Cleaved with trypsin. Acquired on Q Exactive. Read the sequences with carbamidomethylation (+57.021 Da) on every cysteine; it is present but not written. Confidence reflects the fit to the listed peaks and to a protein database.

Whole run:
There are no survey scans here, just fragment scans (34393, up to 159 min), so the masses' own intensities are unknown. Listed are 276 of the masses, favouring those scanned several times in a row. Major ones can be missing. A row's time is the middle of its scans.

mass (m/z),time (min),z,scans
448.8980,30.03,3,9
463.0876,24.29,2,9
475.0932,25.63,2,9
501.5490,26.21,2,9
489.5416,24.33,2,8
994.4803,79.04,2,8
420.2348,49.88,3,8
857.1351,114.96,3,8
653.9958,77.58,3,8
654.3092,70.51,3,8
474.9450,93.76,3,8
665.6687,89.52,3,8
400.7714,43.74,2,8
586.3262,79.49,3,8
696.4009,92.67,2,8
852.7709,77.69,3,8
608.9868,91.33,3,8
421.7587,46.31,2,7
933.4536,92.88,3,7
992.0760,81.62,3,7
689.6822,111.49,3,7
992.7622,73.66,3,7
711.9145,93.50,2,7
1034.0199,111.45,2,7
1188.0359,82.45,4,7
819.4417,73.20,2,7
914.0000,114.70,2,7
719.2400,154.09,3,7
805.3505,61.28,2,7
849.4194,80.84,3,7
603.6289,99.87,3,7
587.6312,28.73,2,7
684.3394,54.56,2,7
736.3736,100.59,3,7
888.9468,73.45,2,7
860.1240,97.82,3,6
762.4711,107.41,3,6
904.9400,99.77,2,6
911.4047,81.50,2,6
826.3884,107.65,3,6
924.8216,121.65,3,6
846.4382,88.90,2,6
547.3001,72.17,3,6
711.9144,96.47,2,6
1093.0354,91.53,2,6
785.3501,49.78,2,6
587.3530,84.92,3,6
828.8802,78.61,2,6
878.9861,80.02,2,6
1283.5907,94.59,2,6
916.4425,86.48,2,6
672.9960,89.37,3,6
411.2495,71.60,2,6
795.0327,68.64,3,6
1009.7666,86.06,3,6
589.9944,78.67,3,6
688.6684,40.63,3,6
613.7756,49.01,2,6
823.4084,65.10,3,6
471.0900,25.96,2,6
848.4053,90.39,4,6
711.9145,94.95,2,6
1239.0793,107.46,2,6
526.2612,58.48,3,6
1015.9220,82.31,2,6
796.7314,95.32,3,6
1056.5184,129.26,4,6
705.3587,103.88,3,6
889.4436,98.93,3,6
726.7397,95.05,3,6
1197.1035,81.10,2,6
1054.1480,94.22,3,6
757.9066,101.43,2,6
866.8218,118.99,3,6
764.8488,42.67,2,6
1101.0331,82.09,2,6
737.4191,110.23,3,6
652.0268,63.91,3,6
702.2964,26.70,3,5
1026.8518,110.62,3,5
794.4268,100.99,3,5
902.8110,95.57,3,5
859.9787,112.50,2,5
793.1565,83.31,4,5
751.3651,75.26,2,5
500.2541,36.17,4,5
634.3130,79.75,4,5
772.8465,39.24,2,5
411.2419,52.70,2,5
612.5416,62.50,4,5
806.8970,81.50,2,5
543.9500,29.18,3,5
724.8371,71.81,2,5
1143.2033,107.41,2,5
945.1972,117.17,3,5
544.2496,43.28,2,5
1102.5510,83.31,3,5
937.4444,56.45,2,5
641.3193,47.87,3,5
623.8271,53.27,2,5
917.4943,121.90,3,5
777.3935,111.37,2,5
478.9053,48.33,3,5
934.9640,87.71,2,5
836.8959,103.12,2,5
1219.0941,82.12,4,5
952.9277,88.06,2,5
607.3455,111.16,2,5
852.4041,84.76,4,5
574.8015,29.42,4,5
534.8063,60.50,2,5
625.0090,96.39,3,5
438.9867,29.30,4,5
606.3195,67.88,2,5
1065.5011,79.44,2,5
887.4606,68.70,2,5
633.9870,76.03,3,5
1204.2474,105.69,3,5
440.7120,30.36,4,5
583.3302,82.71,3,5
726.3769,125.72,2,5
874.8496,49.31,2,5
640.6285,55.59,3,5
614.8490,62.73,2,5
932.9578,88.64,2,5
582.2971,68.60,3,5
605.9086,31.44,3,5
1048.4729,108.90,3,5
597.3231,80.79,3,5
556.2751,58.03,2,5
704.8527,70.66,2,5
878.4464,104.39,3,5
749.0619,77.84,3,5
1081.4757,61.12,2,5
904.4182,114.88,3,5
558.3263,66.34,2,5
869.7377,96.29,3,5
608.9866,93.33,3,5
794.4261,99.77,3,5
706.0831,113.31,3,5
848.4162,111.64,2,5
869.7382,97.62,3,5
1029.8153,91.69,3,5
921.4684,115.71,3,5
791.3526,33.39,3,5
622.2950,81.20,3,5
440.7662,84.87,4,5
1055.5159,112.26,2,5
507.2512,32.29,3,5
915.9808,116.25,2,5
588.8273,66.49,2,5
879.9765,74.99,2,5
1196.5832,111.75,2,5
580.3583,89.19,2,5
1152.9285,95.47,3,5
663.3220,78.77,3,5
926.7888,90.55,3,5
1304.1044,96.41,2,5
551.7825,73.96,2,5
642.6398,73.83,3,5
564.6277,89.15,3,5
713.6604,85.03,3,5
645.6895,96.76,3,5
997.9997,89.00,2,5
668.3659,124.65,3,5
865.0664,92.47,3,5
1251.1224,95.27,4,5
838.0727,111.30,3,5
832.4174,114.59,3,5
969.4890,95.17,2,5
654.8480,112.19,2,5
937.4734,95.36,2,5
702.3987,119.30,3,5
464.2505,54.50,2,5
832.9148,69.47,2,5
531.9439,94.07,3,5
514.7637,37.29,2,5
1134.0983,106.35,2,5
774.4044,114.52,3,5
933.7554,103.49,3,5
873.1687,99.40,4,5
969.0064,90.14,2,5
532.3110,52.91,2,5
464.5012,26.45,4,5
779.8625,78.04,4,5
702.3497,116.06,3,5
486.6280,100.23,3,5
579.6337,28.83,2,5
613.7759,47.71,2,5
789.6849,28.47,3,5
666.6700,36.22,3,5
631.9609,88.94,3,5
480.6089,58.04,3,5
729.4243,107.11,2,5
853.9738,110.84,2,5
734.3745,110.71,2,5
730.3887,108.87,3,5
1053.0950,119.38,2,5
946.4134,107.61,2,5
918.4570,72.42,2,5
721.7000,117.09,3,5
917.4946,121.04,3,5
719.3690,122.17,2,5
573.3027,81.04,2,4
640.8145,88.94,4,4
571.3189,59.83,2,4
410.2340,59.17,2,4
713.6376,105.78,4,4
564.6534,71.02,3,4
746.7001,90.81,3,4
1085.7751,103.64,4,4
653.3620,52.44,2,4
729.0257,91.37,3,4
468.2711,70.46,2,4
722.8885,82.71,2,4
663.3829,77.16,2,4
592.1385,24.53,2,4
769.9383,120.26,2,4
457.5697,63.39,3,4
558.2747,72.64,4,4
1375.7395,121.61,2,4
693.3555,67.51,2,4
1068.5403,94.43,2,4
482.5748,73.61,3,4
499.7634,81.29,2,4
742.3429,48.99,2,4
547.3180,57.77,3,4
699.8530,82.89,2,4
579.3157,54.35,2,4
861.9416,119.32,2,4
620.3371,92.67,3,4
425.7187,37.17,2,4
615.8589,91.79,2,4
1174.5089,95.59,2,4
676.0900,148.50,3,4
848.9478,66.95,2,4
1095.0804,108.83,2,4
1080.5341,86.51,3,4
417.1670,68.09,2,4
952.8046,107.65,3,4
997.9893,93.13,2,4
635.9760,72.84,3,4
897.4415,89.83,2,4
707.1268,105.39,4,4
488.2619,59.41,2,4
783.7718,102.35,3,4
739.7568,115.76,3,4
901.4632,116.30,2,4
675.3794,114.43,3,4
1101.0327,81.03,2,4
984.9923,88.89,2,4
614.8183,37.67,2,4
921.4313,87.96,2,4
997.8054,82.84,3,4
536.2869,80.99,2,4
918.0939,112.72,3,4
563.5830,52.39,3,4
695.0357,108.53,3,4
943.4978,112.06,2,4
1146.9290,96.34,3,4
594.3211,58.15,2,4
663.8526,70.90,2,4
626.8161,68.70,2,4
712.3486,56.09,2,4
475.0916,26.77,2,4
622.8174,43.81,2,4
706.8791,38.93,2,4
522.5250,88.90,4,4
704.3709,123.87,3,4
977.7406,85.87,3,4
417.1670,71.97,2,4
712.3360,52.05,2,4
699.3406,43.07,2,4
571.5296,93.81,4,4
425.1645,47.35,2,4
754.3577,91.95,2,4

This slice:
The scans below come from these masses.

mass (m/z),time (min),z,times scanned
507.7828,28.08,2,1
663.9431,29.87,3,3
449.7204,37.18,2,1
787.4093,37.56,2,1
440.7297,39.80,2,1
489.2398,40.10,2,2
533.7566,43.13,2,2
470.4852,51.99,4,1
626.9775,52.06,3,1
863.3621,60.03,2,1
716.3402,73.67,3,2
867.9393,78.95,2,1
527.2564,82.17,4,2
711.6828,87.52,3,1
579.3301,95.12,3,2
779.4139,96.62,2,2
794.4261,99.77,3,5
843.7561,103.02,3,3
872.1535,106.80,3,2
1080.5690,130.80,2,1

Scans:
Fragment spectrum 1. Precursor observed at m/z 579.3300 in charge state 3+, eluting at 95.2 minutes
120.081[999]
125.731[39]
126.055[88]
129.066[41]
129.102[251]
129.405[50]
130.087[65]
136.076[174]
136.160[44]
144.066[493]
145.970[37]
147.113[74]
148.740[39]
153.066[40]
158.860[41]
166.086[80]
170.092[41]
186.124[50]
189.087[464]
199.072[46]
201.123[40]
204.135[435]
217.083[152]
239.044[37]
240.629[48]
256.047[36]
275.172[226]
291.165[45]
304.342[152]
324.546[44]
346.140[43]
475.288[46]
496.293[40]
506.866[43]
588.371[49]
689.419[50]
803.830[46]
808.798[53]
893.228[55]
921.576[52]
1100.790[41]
Match: DTFGIRPLFTLSLAGK
Confidence in the match: good, 90%
Annotated peaks:
| m/z | ion |
|---|---|
| 120.081 | imm F |
| 129.066 | AG internal |
| 129.102 | y1-H2O |
| 130.087 | y1-NH3 |
| 147.113 | y1 |
| 186.124 | y2-H2O |
| 189.087 | a2 |
| 199.072 | b2-H2O |
| 201.123 | LS internal |
| 204.135 | y2 |
| 217.083 | b2 |
| 275.172 | y3 |
| 346.140 | b3-H2O |
| 475.288 | y5 |
| 588.371 | y6 |
| 689.419 | y7 |

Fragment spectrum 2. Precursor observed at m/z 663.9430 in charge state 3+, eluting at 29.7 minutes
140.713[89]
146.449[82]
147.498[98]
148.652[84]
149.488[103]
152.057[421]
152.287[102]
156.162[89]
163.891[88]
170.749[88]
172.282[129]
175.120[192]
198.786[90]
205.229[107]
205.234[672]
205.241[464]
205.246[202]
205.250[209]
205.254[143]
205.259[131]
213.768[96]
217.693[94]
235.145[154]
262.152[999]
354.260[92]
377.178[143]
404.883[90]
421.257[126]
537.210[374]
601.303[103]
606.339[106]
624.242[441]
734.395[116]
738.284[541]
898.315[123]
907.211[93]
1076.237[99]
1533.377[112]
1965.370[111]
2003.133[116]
Match: IGIHANQENDCNSCDSR
Confidence in the match: firm, 99%
Annotated peaks:
| m/z | ion |
|---|---|
| 175.120 | y1 |
| 262.152 | y2 |
| 377.178 | y3 |
| 421.257 | b4 |
| 537.210 | y4 |
| 606.339 | b6 |
| 624.242 | y5 |
| 734.395 | b7 |
| 738.284 | y6 |
| 898.315 | y7 |

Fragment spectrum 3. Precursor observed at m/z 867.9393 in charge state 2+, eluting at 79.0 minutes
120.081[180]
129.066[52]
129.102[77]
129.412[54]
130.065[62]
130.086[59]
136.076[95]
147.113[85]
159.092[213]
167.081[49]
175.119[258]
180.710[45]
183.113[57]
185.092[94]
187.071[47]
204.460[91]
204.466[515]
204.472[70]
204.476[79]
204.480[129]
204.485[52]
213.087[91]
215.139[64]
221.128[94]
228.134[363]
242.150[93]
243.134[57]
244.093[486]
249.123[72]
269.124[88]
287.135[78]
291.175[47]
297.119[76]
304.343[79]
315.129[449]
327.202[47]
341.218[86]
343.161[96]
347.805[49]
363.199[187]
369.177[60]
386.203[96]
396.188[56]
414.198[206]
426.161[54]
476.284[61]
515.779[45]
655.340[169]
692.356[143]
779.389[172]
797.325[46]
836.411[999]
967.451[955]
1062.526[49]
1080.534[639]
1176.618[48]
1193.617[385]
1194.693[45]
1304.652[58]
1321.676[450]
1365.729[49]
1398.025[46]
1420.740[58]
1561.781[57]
Match: ADGAVQLLMGSSEITSR
Confidence in the match: firm, 99%
Annotated peaks:
| m/z | ion |
|---|---|
| 129.066 | GA internal |
| 175.119 | y1 |
| 187.071 | b2 |
| 215.139 | IT internal |
| 228.134 | VQ internal |
| 242.150 | QL internal |
| 243.134 | EI internal |
| 244.093 | b3 |
| 287.135 | a4 |
| 297.119 | b4-H2O |
| 315.129 | b4 |
| 341.218 | VQL internal |
| 343.161 | DGAV internal |
| 363.199 | y3 |
| 386.203 | a5 |
| 396.188 | b5-H2O |
| 414.198 | b5 |
| 476.284 | y4 |
| 655.340 | b7 |
| 692.356 | y6 |
| 779.389 | y7 |
| 836.411 | y8 |
| 967.451 | y9 |
| 1062.526 | y10-H2O |
| 1080.534 | y10 |
| 1193.617 | y11 |
| 1304.652 | y12-NH3 |
| 1321.676 | y12 |
| 1420.740 | y13 |

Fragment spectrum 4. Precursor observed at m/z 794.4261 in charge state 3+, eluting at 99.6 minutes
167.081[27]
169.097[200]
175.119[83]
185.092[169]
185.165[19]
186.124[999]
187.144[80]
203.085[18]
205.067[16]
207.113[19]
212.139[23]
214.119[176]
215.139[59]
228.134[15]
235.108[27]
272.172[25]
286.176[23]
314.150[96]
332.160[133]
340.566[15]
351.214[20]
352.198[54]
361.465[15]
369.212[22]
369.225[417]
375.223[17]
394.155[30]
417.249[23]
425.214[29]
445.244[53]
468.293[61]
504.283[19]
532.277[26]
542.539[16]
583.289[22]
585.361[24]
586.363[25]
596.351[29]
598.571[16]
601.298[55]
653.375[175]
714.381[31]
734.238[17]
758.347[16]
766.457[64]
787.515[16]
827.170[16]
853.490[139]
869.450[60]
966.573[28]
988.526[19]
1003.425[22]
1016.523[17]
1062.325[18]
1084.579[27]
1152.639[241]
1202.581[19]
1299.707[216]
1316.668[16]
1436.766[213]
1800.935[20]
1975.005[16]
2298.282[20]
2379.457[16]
Match: NVPSFLSSIHFGEISLGQVPPR
Confidence in the match: firm, 99%
Annotated peaks:
| m/z | ion |
|---|---|
| 167.081 | PS-H2O internal |
| 175.119 | y1 |
| 185.092 | PS internal |
| 186.124 | a2 |
| 207.113 | SF-CO internal |
| 214.119 | b2 |
| 228.134 | QV internal |
| 235.108 | SF internal |
| 272.172 | y2 |
| 314.150 | PSF-H2O internal |
| 332.160 | PSF internal |
| 351.214 | y3-H2O |
| 352.198 | y3-NH3 |
| 369.225 | y3 |
| 375.223 | y7-NH3²⁺ |
| 425.214 | SSIH internal |
| 445.244 | PSFL internal |
| 468.293 | y4 |
| 532.277 | PSFLS internal |
| 596.351 | y5 |
| 653.375 | y6 |
| 766.457 | y7 |
| 853.490 | y8 |
| 966.573 | y9 |
| 1084.579 | y20²⁺ |
| 1152.639 | y11 |
| 1299.707 | y12 |
| 1436.766 | y13 |

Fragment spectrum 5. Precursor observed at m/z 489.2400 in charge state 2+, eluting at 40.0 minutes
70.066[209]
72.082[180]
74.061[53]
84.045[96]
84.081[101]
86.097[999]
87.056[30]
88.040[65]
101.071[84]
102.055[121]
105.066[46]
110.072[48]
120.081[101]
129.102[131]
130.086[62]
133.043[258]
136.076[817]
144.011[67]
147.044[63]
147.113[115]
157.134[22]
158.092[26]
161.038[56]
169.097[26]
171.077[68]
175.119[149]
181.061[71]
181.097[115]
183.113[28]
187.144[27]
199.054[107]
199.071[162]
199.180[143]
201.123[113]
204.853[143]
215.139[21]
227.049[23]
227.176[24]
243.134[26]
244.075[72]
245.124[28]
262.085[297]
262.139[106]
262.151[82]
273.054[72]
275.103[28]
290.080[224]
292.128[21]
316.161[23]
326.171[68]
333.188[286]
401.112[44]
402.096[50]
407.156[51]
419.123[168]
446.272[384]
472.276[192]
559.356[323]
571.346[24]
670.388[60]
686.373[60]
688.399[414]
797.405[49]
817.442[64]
Match: CEELLASR
Confidence in the match: firm, 99%
Annotated peaks:
| m/z | ion |
|---|---|
| 84.045 | imm E-H2O |
| 86.097 | imm L/I |
| 102.055 | imm E |
| 133.043 | a1 |
| 158.092 | y1-NH3 |
| 175.119 | y1 |
| 199.180 | LL-CO internal |
| 215.139 | EL-CO internal |
| 227.176 | LL internal |
| 243.134 | EL internal |
| 245.124 | y2-NH3 |
| 262.085 | a2 |
| 262.151 | y2 |
| 290.080 | b2 |
| 316.161 | y3-NH3 |
| 333.188 | y3 |
| 401.112 | b3-H2O |
| 419.123 | b3 |
| 446.272 | y4 |
| 559.356 | y5 |
| 670.388 | y6-H2O |
| 688.399 | y6 |
| 817.442 | y7 |

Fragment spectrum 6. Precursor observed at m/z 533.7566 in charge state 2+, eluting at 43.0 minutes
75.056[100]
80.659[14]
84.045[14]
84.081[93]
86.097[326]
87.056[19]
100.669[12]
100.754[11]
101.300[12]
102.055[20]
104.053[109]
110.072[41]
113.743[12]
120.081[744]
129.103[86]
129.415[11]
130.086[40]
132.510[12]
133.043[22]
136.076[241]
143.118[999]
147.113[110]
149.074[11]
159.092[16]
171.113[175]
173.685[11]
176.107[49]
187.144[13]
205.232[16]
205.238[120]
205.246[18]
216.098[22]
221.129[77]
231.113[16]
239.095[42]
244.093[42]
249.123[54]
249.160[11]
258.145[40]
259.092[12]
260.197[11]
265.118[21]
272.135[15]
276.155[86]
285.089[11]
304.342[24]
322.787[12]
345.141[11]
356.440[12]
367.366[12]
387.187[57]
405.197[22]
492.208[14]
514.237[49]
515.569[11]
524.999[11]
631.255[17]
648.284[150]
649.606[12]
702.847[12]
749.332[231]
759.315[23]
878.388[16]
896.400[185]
Match: GIFTNEEEK
Confidence in the match: firm, 99%
Annotated peaks:
| m/z | ion |
|---|---|
| 84.045 | imm E-H2O |
| 84.081 | imm K-NH3 |
| 86.097 | imm L/I |
| 87.056 | imm N |
| 102.055 | imm E |
| 120.081 | imm F |
| 129.103 | y1-H2O |
| 130.086 | y1-NH3 |
| 143.118 | a2 |
| 147.113 | y1 |
| 171.113 | b2 |
| 216.098 | TN internal |
| 221.129 | FT-CO internal |
| 231.113 | FT-H2O internal |
| 244.093 | NE internal |
| 249.123 | FT internal |
| 258.145 | y2-H2O |
| 259.092 | EE internal |
| 276.155 | y2 |
| 345.141 | TNE internal |
| 387.187 | y3-H2O |
| 405.197 | y3 |
| 492.208 | FTNE internal |
| 631.255 | y5-NH3 |
| 648.284 | y5 |
| 749.332 | y6 |
| 878.388 | y7-H2O |
| 896.400 | y7 |

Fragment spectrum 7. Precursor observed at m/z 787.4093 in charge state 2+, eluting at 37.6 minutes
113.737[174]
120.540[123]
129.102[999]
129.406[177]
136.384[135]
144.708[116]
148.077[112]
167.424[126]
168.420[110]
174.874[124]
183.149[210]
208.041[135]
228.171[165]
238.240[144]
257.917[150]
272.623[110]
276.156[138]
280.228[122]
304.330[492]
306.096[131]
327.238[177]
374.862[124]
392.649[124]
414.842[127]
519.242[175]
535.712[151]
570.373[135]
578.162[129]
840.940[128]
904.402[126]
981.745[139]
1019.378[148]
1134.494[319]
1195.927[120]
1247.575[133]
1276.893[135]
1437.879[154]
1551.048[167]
Match: KVVITEVNGDAGDEK
Confidence in the match: good, 90%
Annotated peaks:
| m/z | ion |
|---|---|
| 129.102 | y1-H2O |
| 228.171 | b2 |
| 276.156 | y2 |
| 327.238 | b3 |
| 519.242 | y5 |
| 904.402 | y9 |
| 1134.494 | y11 |
| 1247.575 | y12 |

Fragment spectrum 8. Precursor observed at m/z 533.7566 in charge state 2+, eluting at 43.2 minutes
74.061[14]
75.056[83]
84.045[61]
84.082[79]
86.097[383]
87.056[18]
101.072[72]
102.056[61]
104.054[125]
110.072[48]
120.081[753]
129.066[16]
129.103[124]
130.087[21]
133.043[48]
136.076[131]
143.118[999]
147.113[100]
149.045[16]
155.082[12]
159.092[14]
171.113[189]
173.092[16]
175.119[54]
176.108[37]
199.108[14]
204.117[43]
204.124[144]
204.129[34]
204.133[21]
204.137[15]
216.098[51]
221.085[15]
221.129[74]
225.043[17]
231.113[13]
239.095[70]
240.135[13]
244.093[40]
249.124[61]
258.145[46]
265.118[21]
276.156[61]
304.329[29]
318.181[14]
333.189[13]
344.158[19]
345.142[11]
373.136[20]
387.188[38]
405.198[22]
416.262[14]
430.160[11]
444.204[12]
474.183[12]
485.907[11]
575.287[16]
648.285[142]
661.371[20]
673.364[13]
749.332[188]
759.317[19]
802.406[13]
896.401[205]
The same precursor as scan 6 and at about the same time. The peaks in common include that scan's b2, y1, y2, y3, y5, y6 and y7.
Match: GIFTNEEEK
Confidence in the match: firm, 99%
Annotated peaks:
| m/z | ion |
|---|---|
| 74.061 | imm T |
| 84.045 | imm E-H2O |
| 84.082 | imm K-NH3 |
| 86.097 | imm L/I |
| 87.056 | imm N |
| 102.056 | imm E |
| 120.081 | imm F |
| 129.103 | y1-H2O |
| 130.087 | y1-NH3 |
| 143.118 | a2 |
| 147.113 | y1 |
| 171.113 | b2 |
| 216.098 | TN internal |
| 221.129 | FT-CO internal |
| 231.113 | FT-H2O internal |
| 244.093 | NE internal |
| 249.124 | FT internal |
| 258.145 | y2-H2O |
| 276.156 | y2 |
| 318.181 | b3 |
| 345.142 | TNE internal |
| 373.136 | NEE internal |
| 387.188 | y3-H2O |
| 405.198 | y3 |
| 474.183 | TNEE internal |
| 648.285 | y5 |
| 749.332 | y6 |
| 896.401 | y7 |

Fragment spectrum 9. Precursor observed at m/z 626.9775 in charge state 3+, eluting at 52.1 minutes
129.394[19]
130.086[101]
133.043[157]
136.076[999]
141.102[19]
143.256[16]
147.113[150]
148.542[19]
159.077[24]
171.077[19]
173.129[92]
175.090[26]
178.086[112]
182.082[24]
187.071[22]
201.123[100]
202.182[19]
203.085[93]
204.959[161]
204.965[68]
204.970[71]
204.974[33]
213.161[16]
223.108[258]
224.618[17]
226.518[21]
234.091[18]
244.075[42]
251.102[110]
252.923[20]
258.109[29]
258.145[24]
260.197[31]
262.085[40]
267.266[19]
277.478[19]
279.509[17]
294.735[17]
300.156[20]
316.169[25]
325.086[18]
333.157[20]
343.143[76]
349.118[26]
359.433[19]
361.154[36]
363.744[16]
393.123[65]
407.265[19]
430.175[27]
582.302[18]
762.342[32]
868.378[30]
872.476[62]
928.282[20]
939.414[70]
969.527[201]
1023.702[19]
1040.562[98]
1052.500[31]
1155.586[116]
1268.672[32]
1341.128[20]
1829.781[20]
Match: YSCTVIDAPGHRDFIK
Confidence in the match: firm, 99%
Annotated peaks:
| m/z | ion |
|---|---|
| 130.086 | y1-NH3 |
| 133.043 | imm C(cam) |
| 136.076 | imm Y |
| 147.113 | y1 |
| 159.077 | DA-CO internal |
| 173.129 | TV-CO internal |
| 187.071 | DA internal |
| 201.123 | TV internal |
| 213.161 | VI internal |
| 223.108 | a2 |
| 234.091 | CT-CO internal |
| 244.075 | CT-H2O internal |
| 251.102 | b2 |
| 260.197 | y2 |
| 262.085 | CT internal |
| 300.156 | IDA internal |
| 343.143 | CTV-H2O internal |
| 349.118 | SCT internal |
| 361.154 | CTV internal |
| 393.123 | b3-H2O |
| 407.265 | y3 |
| 872.476 | y7 |
| 969.527 | y8 |
| 1040.562 | y9 |
| 1155.586 | y10 |
| 1268.672 | y11 |

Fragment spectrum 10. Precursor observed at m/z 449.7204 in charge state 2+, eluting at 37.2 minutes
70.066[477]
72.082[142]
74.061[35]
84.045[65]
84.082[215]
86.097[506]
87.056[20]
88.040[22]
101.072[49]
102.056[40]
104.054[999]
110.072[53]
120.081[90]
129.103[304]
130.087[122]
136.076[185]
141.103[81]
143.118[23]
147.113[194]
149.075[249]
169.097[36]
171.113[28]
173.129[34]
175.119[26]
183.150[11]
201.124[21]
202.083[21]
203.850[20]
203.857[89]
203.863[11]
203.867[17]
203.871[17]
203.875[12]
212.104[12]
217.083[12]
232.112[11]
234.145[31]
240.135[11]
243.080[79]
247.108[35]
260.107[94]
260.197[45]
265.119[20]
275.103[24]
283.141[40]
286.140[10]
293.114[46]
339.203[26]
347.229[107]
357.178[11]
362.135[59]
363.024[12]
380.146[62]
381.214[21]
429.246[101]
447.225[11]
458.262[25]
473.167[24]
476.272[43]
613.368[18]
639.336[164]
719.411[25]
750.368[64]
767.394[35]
Match: MQYESIK
Confidence in the match: firm, 99%
Annotated peaks:
| m/z | ion |
|---|---|
| 84.045 | imm E-H2O |
| 84.082 | imm K-NH3 |
| 86.097 | imm L/I |
| 101.072 | imm Q |
| 102.056 | imm E |
| 104.054 | imm M |
| 129.103 | y1-H2O |
| 130.087 | y1-NH3 |
| 136.076 | imm Y |
| 147.113 | y1 |
| 173.129 | SI-CO internal |
| 201.124 | SI internal |
| 217.083 | ES internal |
| 232.112 | a2 |
| 243.080 | b2-NH3 |
| 260.107 | b2 |
| 260.197 | y2 |
| 265.119 | YE-CO internal |
| 275.103 | YE-H2O internal |
| 293.114 | YE internal |
| 347.229 | y3 |
| 362.135 | YES-H2O internal |
| 380.146 | YES internal |
| 458.262 | y4-H2O |
| 476.272 | y4 |
| 639.336 | y5 |
| 750.368 | y6-NH3 |
| 767.394 | y6 |

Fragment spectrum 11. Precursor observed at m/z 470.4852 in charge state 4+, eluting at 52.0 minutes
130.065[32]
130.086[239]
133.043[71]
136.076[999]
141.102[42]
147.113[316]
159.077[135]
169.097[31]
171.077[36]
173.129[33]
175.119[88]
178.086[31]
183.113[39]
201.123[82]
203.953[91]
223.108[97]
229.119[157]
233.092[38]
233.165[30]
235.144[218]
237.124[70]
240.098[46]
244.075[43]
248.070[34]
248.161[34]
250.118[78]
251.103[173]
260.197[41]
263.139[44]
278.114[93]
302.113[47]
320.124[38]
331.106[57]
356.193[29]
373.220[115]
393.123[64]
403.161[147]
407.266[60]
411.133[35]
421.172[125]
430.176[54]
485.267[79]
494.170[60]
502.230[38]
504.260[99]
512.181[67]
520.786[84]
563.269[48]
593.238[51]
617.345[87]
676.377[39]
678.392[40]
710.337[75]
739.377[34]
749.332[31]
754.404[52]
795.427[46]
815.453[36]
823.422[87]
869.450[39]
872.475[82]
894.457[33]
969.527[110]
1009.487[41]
The same neutral mass as scan 9, at another charge and at about the same time. The peaks in common include scan 9's b2, y1, y2, y3, y7 and y8.
Match: YSCTVIDAPGHRDFIK
Confidence in the match: firm, 99%
Annotated peaks:
| m/z | ion |
|---|---|
| 130.086 | y1-NH3 |
| 133.043 | imm C(cam) |
| 136.076 | imm Y |
| 141.102 | AP-CO internal |
| 147.113 | y1 |
| 169.097 | AP internal |
| 173.129 | TV-CO internal |
| 183.113 | TV-H2O internal |
| 201.123 | TV internal |
| 223.108 | a2 |
| 229.119 | ID internal |
| 233.092 | b2-H2O |
| 248.070 | SC internal |
| 251.103 | b2 |
| 260.197 | y2 |
| 393.123 | b3-H2O |
| 407.266 | y3 |
| 411.133 | b3 |
| 485.267 | y8²⁺ |
| 494.170 | b4-H2O |
| 512.181 | b4 |
| 520.786 | y9²⁺ |
| 563.269 | PGHRD internal |
| 593.238 | b5-H2O |
| 678.392 | y5 |
| 710.337 | PGHRDF internal |
| 815.453 | y6 |
| 872.475 | y7 |
| 969.527 | y8 |

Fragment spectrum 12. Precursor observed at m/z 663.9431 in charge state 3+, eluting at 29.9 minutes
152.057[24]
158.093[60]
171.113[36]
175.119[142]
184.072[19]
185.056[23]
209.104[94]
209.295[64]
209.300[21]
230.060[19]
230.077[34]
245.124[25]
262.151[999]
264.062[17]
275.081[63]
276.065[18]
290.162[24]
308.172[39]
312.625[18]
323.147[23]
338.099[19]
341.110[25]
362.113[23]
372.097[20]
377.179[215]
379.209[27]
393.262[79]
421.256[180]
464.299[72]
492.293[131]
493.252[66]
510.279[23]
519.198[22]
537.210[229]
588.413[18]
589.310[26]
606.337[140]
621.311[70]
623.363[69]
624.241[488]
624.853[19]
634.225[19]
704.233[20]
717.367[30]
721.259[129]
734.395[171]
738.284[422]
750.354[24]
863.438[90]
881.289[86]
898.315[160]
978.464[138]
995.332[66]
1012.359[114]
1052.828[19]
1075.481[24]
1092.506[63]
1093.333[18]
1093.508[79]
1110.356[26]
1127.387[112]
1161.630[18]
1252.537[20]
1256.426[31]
The same precursor as scan 2 and at about the same time. The peaks in common include scan 2's b7, y1, y2, y3, y4, y5, y6 and y7.
Match: IGIHANQENDCNSCDSR
Confidence in the match: good, 90%
Runners-up: IGIHANQEDNCNSCDSR, speculative, 5%
These differ by one swap of neighbours.
Annotated peaks under the best match:
| m/z | ion |
|---|---|
| 158.093 | y1-NH3 |
| 171.113 | b2 |
| 175.119 | y1 |
| 209.104 | HA internal |
| 230.077 | ND internal |
| 245.124 | y2-NH3 |
| 262.151 | y2 |
| 275.081 | CN internal |
| 276.065 | DC internal |
| 308.172 | GIH internal |
| 312.625 | y5²⁺ |
| 323.147 | HAN internal |
| 362.113 | CNS internal |
| 377.179 | y3 |
| 379.209 | GIHA internal |
| 393.262 | a4 |
| 421.256 | b4 |
| 464.299 | a5 |
| 492.293 | b5 |
| 519.198 | y4-H2O |
| 537.210 | y4 |
| 589.310 | b6-NH3 |
| 606.337 | b6 |
| 624.241 | y5 |
| 717.367 | b7-NH3 |
| 721.259 | y6-NH3 |
| 734.395 | b7 |
| 738.284 | y6 |
| 863.438 | b8 |
| 881.289 | y7-NH3 |
| 898.315 | y7 |
| 995.332 | y8-H2O |
| 1075.481 | b10-NH3 |
| 1092.506 | b10 |
| 1093.508 | b10 isotope |
| 1110.356 | y9-NH3 |
| 1127.387 | y9 |
| 1252.537 | b11 |
| 1256.426 | y10 |

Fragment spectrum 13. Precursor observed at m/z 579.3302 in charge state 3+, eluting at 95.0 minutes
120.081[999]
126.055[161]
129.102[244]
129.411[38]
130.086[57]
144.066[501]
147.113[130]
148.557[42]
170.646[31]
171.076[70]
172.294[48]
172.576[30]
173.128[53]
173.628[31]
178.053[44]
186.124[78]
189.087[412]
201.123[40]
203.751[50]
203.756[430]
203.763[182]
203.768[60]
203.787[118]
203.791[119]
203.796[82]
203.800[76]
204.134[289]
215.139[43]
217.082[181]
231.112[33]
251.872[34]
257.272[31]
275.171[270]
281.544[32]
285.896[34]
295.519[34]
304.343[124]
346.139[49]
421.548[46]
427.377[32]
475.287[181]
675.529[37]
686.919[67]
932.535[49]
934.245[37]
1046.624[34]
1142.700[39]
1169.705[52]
The same precursor as scan 1 and at about the same time. Recurring here: scan 1's b2, y1, y2, y3 and y5.
Match: DTFGIRPLFTLSLAGK
Confidence in the match: good, 90%
Annotated peaks:
| m/z | ion |
|---|---|
| 120.081 | imm F |
| 129.102 | y1-H2O |
| 130.086 | y1-NH3 |
| 147.113 | y1 |
| 173.128 | LS-CO internal |
| 186.124 | y2-H2O |
| 189.087 | a2 |
| 201.123 | LS internal |
| 204.134 | y2 |
| 215.139 | TL internal |
| 217.082 | b2 |
| 275.171 | y3 |
| 346.139 | b3-H2O |
| 475.287 | y5 |
| 686.919 | y13²⁺ |
| 1046.624 | y10 |

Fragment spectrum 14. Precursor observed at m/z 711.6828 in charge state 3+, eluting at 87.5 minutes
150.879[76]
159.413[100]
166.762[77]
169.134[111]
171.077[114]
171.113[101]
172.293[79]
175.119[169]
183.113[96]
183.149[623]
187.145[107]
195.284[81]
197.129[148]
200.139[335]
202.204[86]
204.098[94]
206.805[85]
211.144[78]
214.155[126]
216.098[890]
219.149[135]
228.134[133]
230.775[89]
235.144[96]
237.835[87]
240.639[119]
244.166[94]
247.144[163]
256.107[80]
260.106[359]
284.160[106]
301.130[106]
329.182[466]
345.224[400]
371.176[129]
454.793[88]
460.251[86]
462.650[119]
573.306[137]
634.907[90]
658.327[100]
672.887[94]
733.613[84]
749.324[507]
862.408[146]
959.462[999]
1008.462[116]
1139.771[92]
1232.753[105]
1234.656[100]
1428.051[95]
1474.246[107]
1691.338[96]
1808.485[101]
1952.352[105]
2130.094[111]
Match: none found

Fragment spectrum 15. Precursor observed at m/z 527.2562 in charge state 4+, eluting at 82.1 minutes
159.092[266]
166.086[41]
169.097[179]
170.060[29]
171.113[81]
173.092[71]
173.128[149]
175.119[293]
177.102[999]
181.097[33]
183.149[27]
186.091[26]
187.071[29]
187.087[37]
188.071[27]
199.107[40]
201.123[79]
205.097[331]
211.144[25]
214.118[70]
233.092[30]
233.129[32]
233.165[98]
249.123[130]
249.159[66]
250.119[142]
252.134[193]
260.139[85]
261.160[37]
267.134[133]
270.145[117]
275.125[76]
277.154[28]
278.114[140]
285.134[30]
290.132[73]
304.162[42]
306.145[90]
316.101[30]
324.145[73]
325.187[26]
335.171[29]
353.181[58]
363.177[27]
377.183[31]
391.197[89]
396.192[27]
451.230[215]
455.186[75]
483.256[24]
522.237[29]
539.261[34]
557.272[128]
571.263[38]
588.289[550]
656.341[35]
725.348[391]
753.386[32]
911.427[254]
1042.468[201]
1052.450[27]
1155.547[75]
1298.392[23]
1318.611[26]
Match: GFTPATVNYLMWHHFER
Confidence in the match: firm, 99%
Annotated peaks:
| m/z | ion |
|---|---|
| 159.092 | imm W |
| 169.097 | PA internal |
| 171.113 | TP-CO internal |
| 173.092 | AT internal |
| 173.128 | TV-CO internal |
| 175.119 | y1 |
| 177.102 | a2 |
| 181.097 | TP-H2O internal |
| 187.087 | b2-H2O |
| 199.107 | TP internal |
| 201.123 | TV internal |
| 205.097 | b2 |
| 214.118 | VN internal |
| 249.123 | FT internal |
| 249.159 | YL-CO internal |
| 250.119 | NY-CO internal |
| 252.134 | TPA-H2O internal |
| 270.145 | TPA internal |
| 275.125 | HH internal |
| 277.154 | YL internal |
| 278.114 | NY internal |
| 285.134 | HF internal |
| 304.162 | y2 |
| 306.145 | b3 |
| 324.145 | WH internal |
| 363.177 | y5²⁺ |
| 377.183 | VNY internal |
| 391.197 | NYL internal |
| 451.230 | y3 |
| 455.186 | MWH internal |
| 483.256 | PATVN internal |
| 522.237 | NYLM internal |
| 557.272 | b6-H2O |
| 571.263 | y4-NH3 |
| 588.289 | y4 |
| 656.341 | b7-H2O |
| 725.348 | y5 |
| 911.427 | y6 |
| 1042.468 | y7 |
| 1155.547 | y8 |
| 1318.611 | y9 |

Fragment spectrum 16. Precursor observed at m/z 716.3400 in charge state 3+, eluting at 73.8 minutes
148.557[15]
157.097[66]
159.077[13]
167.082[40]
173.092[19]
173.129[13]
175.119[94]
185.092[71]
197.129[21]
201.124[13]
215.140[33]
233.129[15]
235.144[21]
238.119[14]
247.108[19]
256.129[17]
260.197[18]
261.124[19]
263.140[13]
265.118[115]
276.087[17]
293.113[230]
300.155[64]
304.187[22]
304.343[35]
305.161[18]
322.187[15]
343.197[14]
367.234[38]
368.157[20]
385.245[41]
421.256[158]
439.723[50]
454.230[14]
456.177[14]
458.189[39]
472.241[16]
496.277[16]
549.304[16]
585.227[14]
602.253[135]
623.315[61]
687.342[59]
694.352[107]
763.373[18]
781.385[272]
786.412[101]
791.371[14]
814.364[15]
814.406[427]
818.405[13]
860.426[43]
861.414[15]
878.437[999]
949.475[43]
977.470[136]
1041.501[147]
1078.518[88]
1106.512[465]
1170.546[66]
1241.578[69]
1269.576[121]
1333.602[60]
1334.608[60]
Match: DRDSQLVYEYPSASDVFR
Confidence in the match: firm, 99%
Annotated peaks:
| m/z | ion |
|---|---|
| 157.097 | PS-CO internal |
| 159.077 | SA internal |
| 167.082 | PS-H2O internal |
| 175.119 | y1 |
| 185.092 | PS internal |
| 233.129 | YP-CO internal |
| 235.144 | VY-CO internal |
| 238.119 | PSA-H2O internal |
| 256.129 | PSA internal |
| 261.124 | YP internal |
| 263.140 | VY internal |
| 293.113 | b5-NH3²⁺ |
| 305.161 | y2-NH3 |
| 322.187 | y2 |
| 421.256 | y3 |
| 439.723 | y8²⁺ |
| 456.177 | YEY internal |
| 458.189 | PSASD internal |
| 585.227 | b5-NH3 |
| 602.253 | b5 |
| 623.315 | y5 |
| 694.352 | y6 |
| 763.373 | y7-H2O |
| 781.385 | y7 |
| 786.412 | a7 |
| 814.406 | b7 |
| 860.426 | y8-H2O |
| 861.414 | y8-NH3 |
| 878.437 | y8 |
| 949.475 | a8 |
| 977.470 | b8 |
| 1041.501 | y9 |
| 1078.518 | a9 |
| 1106.512 | b9 |
| 1170.546 | y10 |
| 1241.578 | a10 |
| 1269.576 | b10 |
| 1333.602 | y11 |
| 1334.608 | y11 isotope |

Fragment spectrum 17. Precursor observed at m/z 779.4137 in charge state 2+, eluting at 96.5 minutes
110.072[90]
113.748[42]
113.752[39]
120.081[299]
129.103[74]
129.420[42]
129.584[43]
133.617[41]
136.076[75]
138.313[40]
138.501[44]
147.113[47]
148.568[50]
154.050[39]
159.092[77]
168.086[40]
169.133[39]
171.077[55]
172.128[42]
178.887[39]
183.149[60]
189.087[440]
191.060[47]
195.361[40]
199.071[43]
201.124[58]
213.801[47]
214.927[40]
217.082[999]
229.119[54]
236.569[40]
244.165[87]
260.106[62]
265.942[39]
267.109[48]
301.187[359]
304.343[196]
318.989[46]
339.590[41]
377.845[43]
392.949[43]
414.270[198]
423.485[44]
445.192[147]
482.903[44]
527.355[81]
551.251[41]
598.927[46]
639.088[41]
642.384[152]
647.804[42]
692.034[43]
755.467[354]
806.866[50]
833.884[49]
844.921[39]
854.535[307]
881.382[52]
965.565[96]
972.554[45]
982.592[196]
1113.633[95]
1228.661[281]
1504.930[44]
Match: SEIDMQVLDLLGPK
Confidence in the match: firm, 99%
Annotated peaks:
| m/z | ion |
|---|---|
| 129.103 | y1-H2O |
| 147.113 | y1 |
| 189.087 | a2 |
| 199.071 | b2-H2O |
| 201.124 | ID-CO internal |
| 217.082 | b2 |
| 229.119 | ID internal |
| 244.165 | y2 |
| 260.106 | MQ internal |
| 301.187 | y3 |
| 414.270 | y4 |
| 445.192 | b4 |
| 527.355 | y5 |
| 642.384 | y6 |
| 755.467 | y7 |
| 854.535 | y8 |
| 965.565 | y9-NH3 |
| 982.592 | y9 |
| 1113.633 | y10 |
| 1228.661 | y11 |

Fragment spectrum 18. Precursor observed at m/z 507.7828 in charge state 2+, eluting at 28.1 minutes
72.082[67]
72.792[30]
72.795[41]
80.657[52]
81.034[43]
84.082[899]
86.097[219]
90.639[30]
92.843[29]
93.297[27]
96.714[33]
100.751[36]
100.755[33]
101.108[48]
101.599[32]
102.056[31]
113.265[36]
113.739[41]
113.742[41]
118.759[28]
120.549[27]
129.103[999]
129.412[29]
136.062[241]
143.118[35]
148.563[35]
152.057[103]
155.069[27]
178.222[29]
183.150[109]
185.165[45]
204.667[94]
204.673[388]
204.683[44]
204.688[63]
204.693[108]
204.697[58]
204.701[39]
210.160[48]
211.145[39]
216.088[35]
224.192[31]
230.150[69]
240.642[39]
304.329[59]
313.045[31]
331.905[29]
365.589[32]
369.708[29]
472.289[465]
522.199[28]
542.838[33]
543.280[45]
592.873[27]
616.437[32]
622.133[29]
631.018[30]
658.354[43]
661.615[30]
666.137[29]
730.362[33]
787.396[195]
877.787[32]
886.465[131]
Match: KVEADPISR
Confidence in the match: firm, 99%
Annotated peaks:
| m/z | ion |
|---|---|
| 72.082 | imm V |
| 84.082 | imm K-NH3 |
| 86.097 | imm L/I |
| 101.108 | a1 |
| 102.056 | imm E |
| 210.160 | b2-H2O |
| 211.145 | b2-NH3 |
| 472.289 | y4 |
| 543.280 | b5 |
| 658.354 | y6 |
| 787.396 | y7 |
| 886.465 | y8 |

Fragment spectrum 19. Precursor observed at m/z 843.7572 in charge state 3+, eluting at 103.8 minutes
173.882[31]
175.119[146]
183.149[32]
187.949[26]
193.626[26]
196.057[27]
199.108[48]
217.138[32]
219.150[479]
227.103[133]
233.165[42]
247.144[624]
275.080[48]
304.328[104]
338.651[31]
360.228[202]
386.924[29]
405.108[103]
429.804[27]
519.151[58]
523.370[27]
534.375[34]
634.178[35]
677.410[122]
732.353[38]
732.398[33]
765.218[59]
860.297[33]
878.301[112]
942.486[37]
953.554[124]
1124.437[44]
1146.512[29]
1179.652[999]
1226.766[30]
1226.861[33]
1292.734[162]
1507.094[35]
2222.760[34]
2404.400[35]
Match: unknown

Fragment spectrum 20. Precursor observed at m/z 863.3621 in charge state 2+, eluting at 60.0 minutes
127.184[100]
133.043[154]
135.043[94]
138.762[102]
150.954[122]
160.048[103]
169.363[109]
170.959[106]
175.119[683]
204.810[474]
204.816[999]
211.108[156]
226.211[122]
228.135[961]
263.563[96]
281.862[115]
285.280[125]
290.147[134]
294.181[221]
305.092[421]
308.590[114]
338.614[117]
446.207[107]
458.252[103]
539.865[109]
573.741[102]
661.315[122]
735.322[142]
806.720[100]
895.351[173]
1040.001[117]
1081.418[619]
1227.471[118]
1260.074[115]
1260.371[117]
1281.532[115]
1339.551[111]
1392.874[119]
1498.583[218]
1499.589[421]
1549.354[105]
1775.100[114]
Match: VQCGSLGECWCVDR
Confidence in the match: firm, 99%
Annotated peaks:
| m/z | ion |
|---|---|
| 133.043 | imm C(cam) |
| 175.119 | y1 |
| 211.108 | b2-NH3 |
| 228.135 | b2 |
| 290.147 | y2 |
| 305.092 | CGS internal |
| 735.322 | y5 |
| 895.351 | y6 |
| 1081.418 | y8 |
| 1281.532 | y10 |
| 1498.583 | y12 |

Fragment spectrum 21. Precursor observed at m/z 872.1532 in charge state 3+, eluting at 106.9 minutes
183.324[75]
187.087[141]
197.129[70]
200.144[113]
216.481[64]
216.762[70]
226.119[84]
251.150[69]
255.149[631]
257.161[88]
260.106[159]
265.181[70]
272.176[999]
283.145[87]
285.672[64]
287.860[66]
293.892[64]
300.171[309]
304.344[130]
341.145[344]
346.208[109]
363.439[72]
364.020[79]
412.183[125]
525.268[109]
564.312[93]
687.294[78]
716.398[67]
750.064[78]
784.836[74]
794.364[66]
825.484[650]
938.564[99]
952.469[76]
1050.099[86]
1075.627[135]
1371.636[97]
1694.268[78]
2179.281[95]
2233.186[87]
Match: WLPAGDALLQM(ox)ITIHLPSPVVAQK
Confidence in the match: tentative, 60%
Annotated peaks:
| m/z | ion |
|---|---|
| 226.119 | PAG internal |
| 257.161 | y2-H2O |
| 272.176 | a2 |
| 300.171 | b2 |
| 341.145 | PAGD internal |
| 346.208 | y3 |
| 412.183 | PAGDA internal |
| 525.268 | PAGDAL internal |
| 825.484 | y8 |
| 938.564 | y9 |
| 1075.627 | y10 |

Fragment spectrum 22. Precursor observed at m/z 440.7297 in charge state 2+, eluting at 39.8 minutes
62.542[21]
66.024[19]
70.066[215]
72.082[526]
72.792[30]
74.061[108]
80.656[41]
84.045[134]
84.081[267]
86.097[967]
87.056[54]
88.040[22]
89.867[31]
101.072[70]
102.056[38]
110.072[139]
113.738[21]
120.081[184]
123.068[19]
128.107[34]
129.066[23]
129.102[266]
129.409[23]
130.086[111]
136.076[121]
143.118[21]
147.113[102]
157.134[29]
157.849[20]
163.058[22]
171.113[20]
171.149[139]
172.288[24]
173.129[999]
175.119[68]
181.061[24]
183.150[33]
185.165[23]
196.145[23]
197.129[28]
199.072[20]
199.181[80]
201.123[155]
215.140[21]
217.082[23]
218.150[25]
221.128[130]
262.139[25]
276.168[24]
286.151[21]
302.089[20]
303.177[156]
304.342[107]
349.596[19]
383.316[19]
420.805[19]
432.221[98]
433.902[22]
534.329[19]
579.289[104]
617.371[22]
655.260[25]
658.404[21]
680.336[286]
Match: SITFEQR
Confidence in the match: fair, 80%
Annotated peaks:
| m/z | ion |
|---|---|
| 74.061 | imm T |
| 84.045 | imm E-H2O |
| 86.097 | imm L/I |
| 101.072 | imm Q |
| 102.056 | imm E |
| 120.081 | imm F |
| 173.129 | a2 |
| 175.119 | y1 |
| 197.129 | IT-H2O internal |
| 201.123 | b2 |
| 215.140 | IT internal |
| 286.151 | y2-NH3 |
| 303.177 | y2 |
| 432.221 | y3 |
| 579.289 | y4 |
| 680.336 | y5 |

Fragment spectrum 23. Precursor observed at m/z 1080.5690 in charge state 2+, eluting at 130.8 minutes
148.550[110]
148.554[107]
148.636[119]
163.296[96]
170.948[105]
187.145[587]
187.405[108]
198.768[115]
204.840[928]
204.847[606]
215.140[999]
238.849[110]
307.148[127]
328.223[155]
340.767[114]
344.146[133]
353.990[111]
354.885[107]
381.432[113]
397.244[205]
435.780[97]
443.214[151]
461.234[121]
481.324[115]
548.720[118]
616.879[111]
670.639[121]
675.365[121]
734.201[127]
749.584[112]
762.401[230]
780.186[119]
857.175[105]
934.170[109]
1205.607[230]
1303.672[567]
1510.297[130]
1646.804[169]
Match: TLLSVDDLVEDVVSTLDAQK
Confidence in the match: good, 90%
Annotated peaks:
| m/z | ion |
|---|---|
| 187.145 | a2 |
| 215.140 | b2 |
| 328.223 | b3 |
| 344.146 | DDL internal |
| 397.244 | b4-H2O |
| 443.214 | VDDL internal |
| 461.234 | y4 |
| 675.365 | y6 |
| 762.401 | y7 |
| 1303.672 | y12 |
| 1646.804 | y15 |

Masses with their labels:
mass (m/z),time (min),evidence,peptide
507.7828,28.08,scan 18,KVEADPISR
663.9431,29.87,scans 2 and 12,IGIHANQENDCNSCDSR
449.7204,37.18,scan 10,MQYESIK
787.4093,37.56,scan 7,KVVITEVNGDAGDEK
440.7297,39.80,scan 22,SITFEQR (uncertain)
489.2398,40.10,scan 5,CEELLASR
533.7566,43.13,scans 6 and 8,GIFTNEEEK
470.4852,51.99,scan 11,YSCTVIDAPGHRDFIK
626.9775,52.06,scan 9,YSCTVIDAPGHRDFIK
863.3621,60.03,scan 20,VQCGSLGECWCVDR
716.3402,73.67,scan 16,DRDSQLVYEYPSASDVFR
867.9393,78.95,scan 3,ADGAVQLLMGSSEITSR
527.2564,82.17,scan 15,GFTPATVNYLMWHHFER
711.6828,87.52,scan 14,unknown
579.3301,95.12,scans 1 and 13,DTFGIRPLFTLSLAGK
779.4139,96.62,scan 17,SEIDMQVLDLLGPK
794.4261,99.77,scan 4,NVPSFLSSIHFGEISLGQVPPR
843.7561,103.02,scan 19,unknown
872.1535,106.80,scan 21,WLPAGDALLQM(ox)ITIHLPSPVVAQK (uncertain)
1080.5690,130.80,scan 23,TLLSVDDLVEDVVSTLDAQK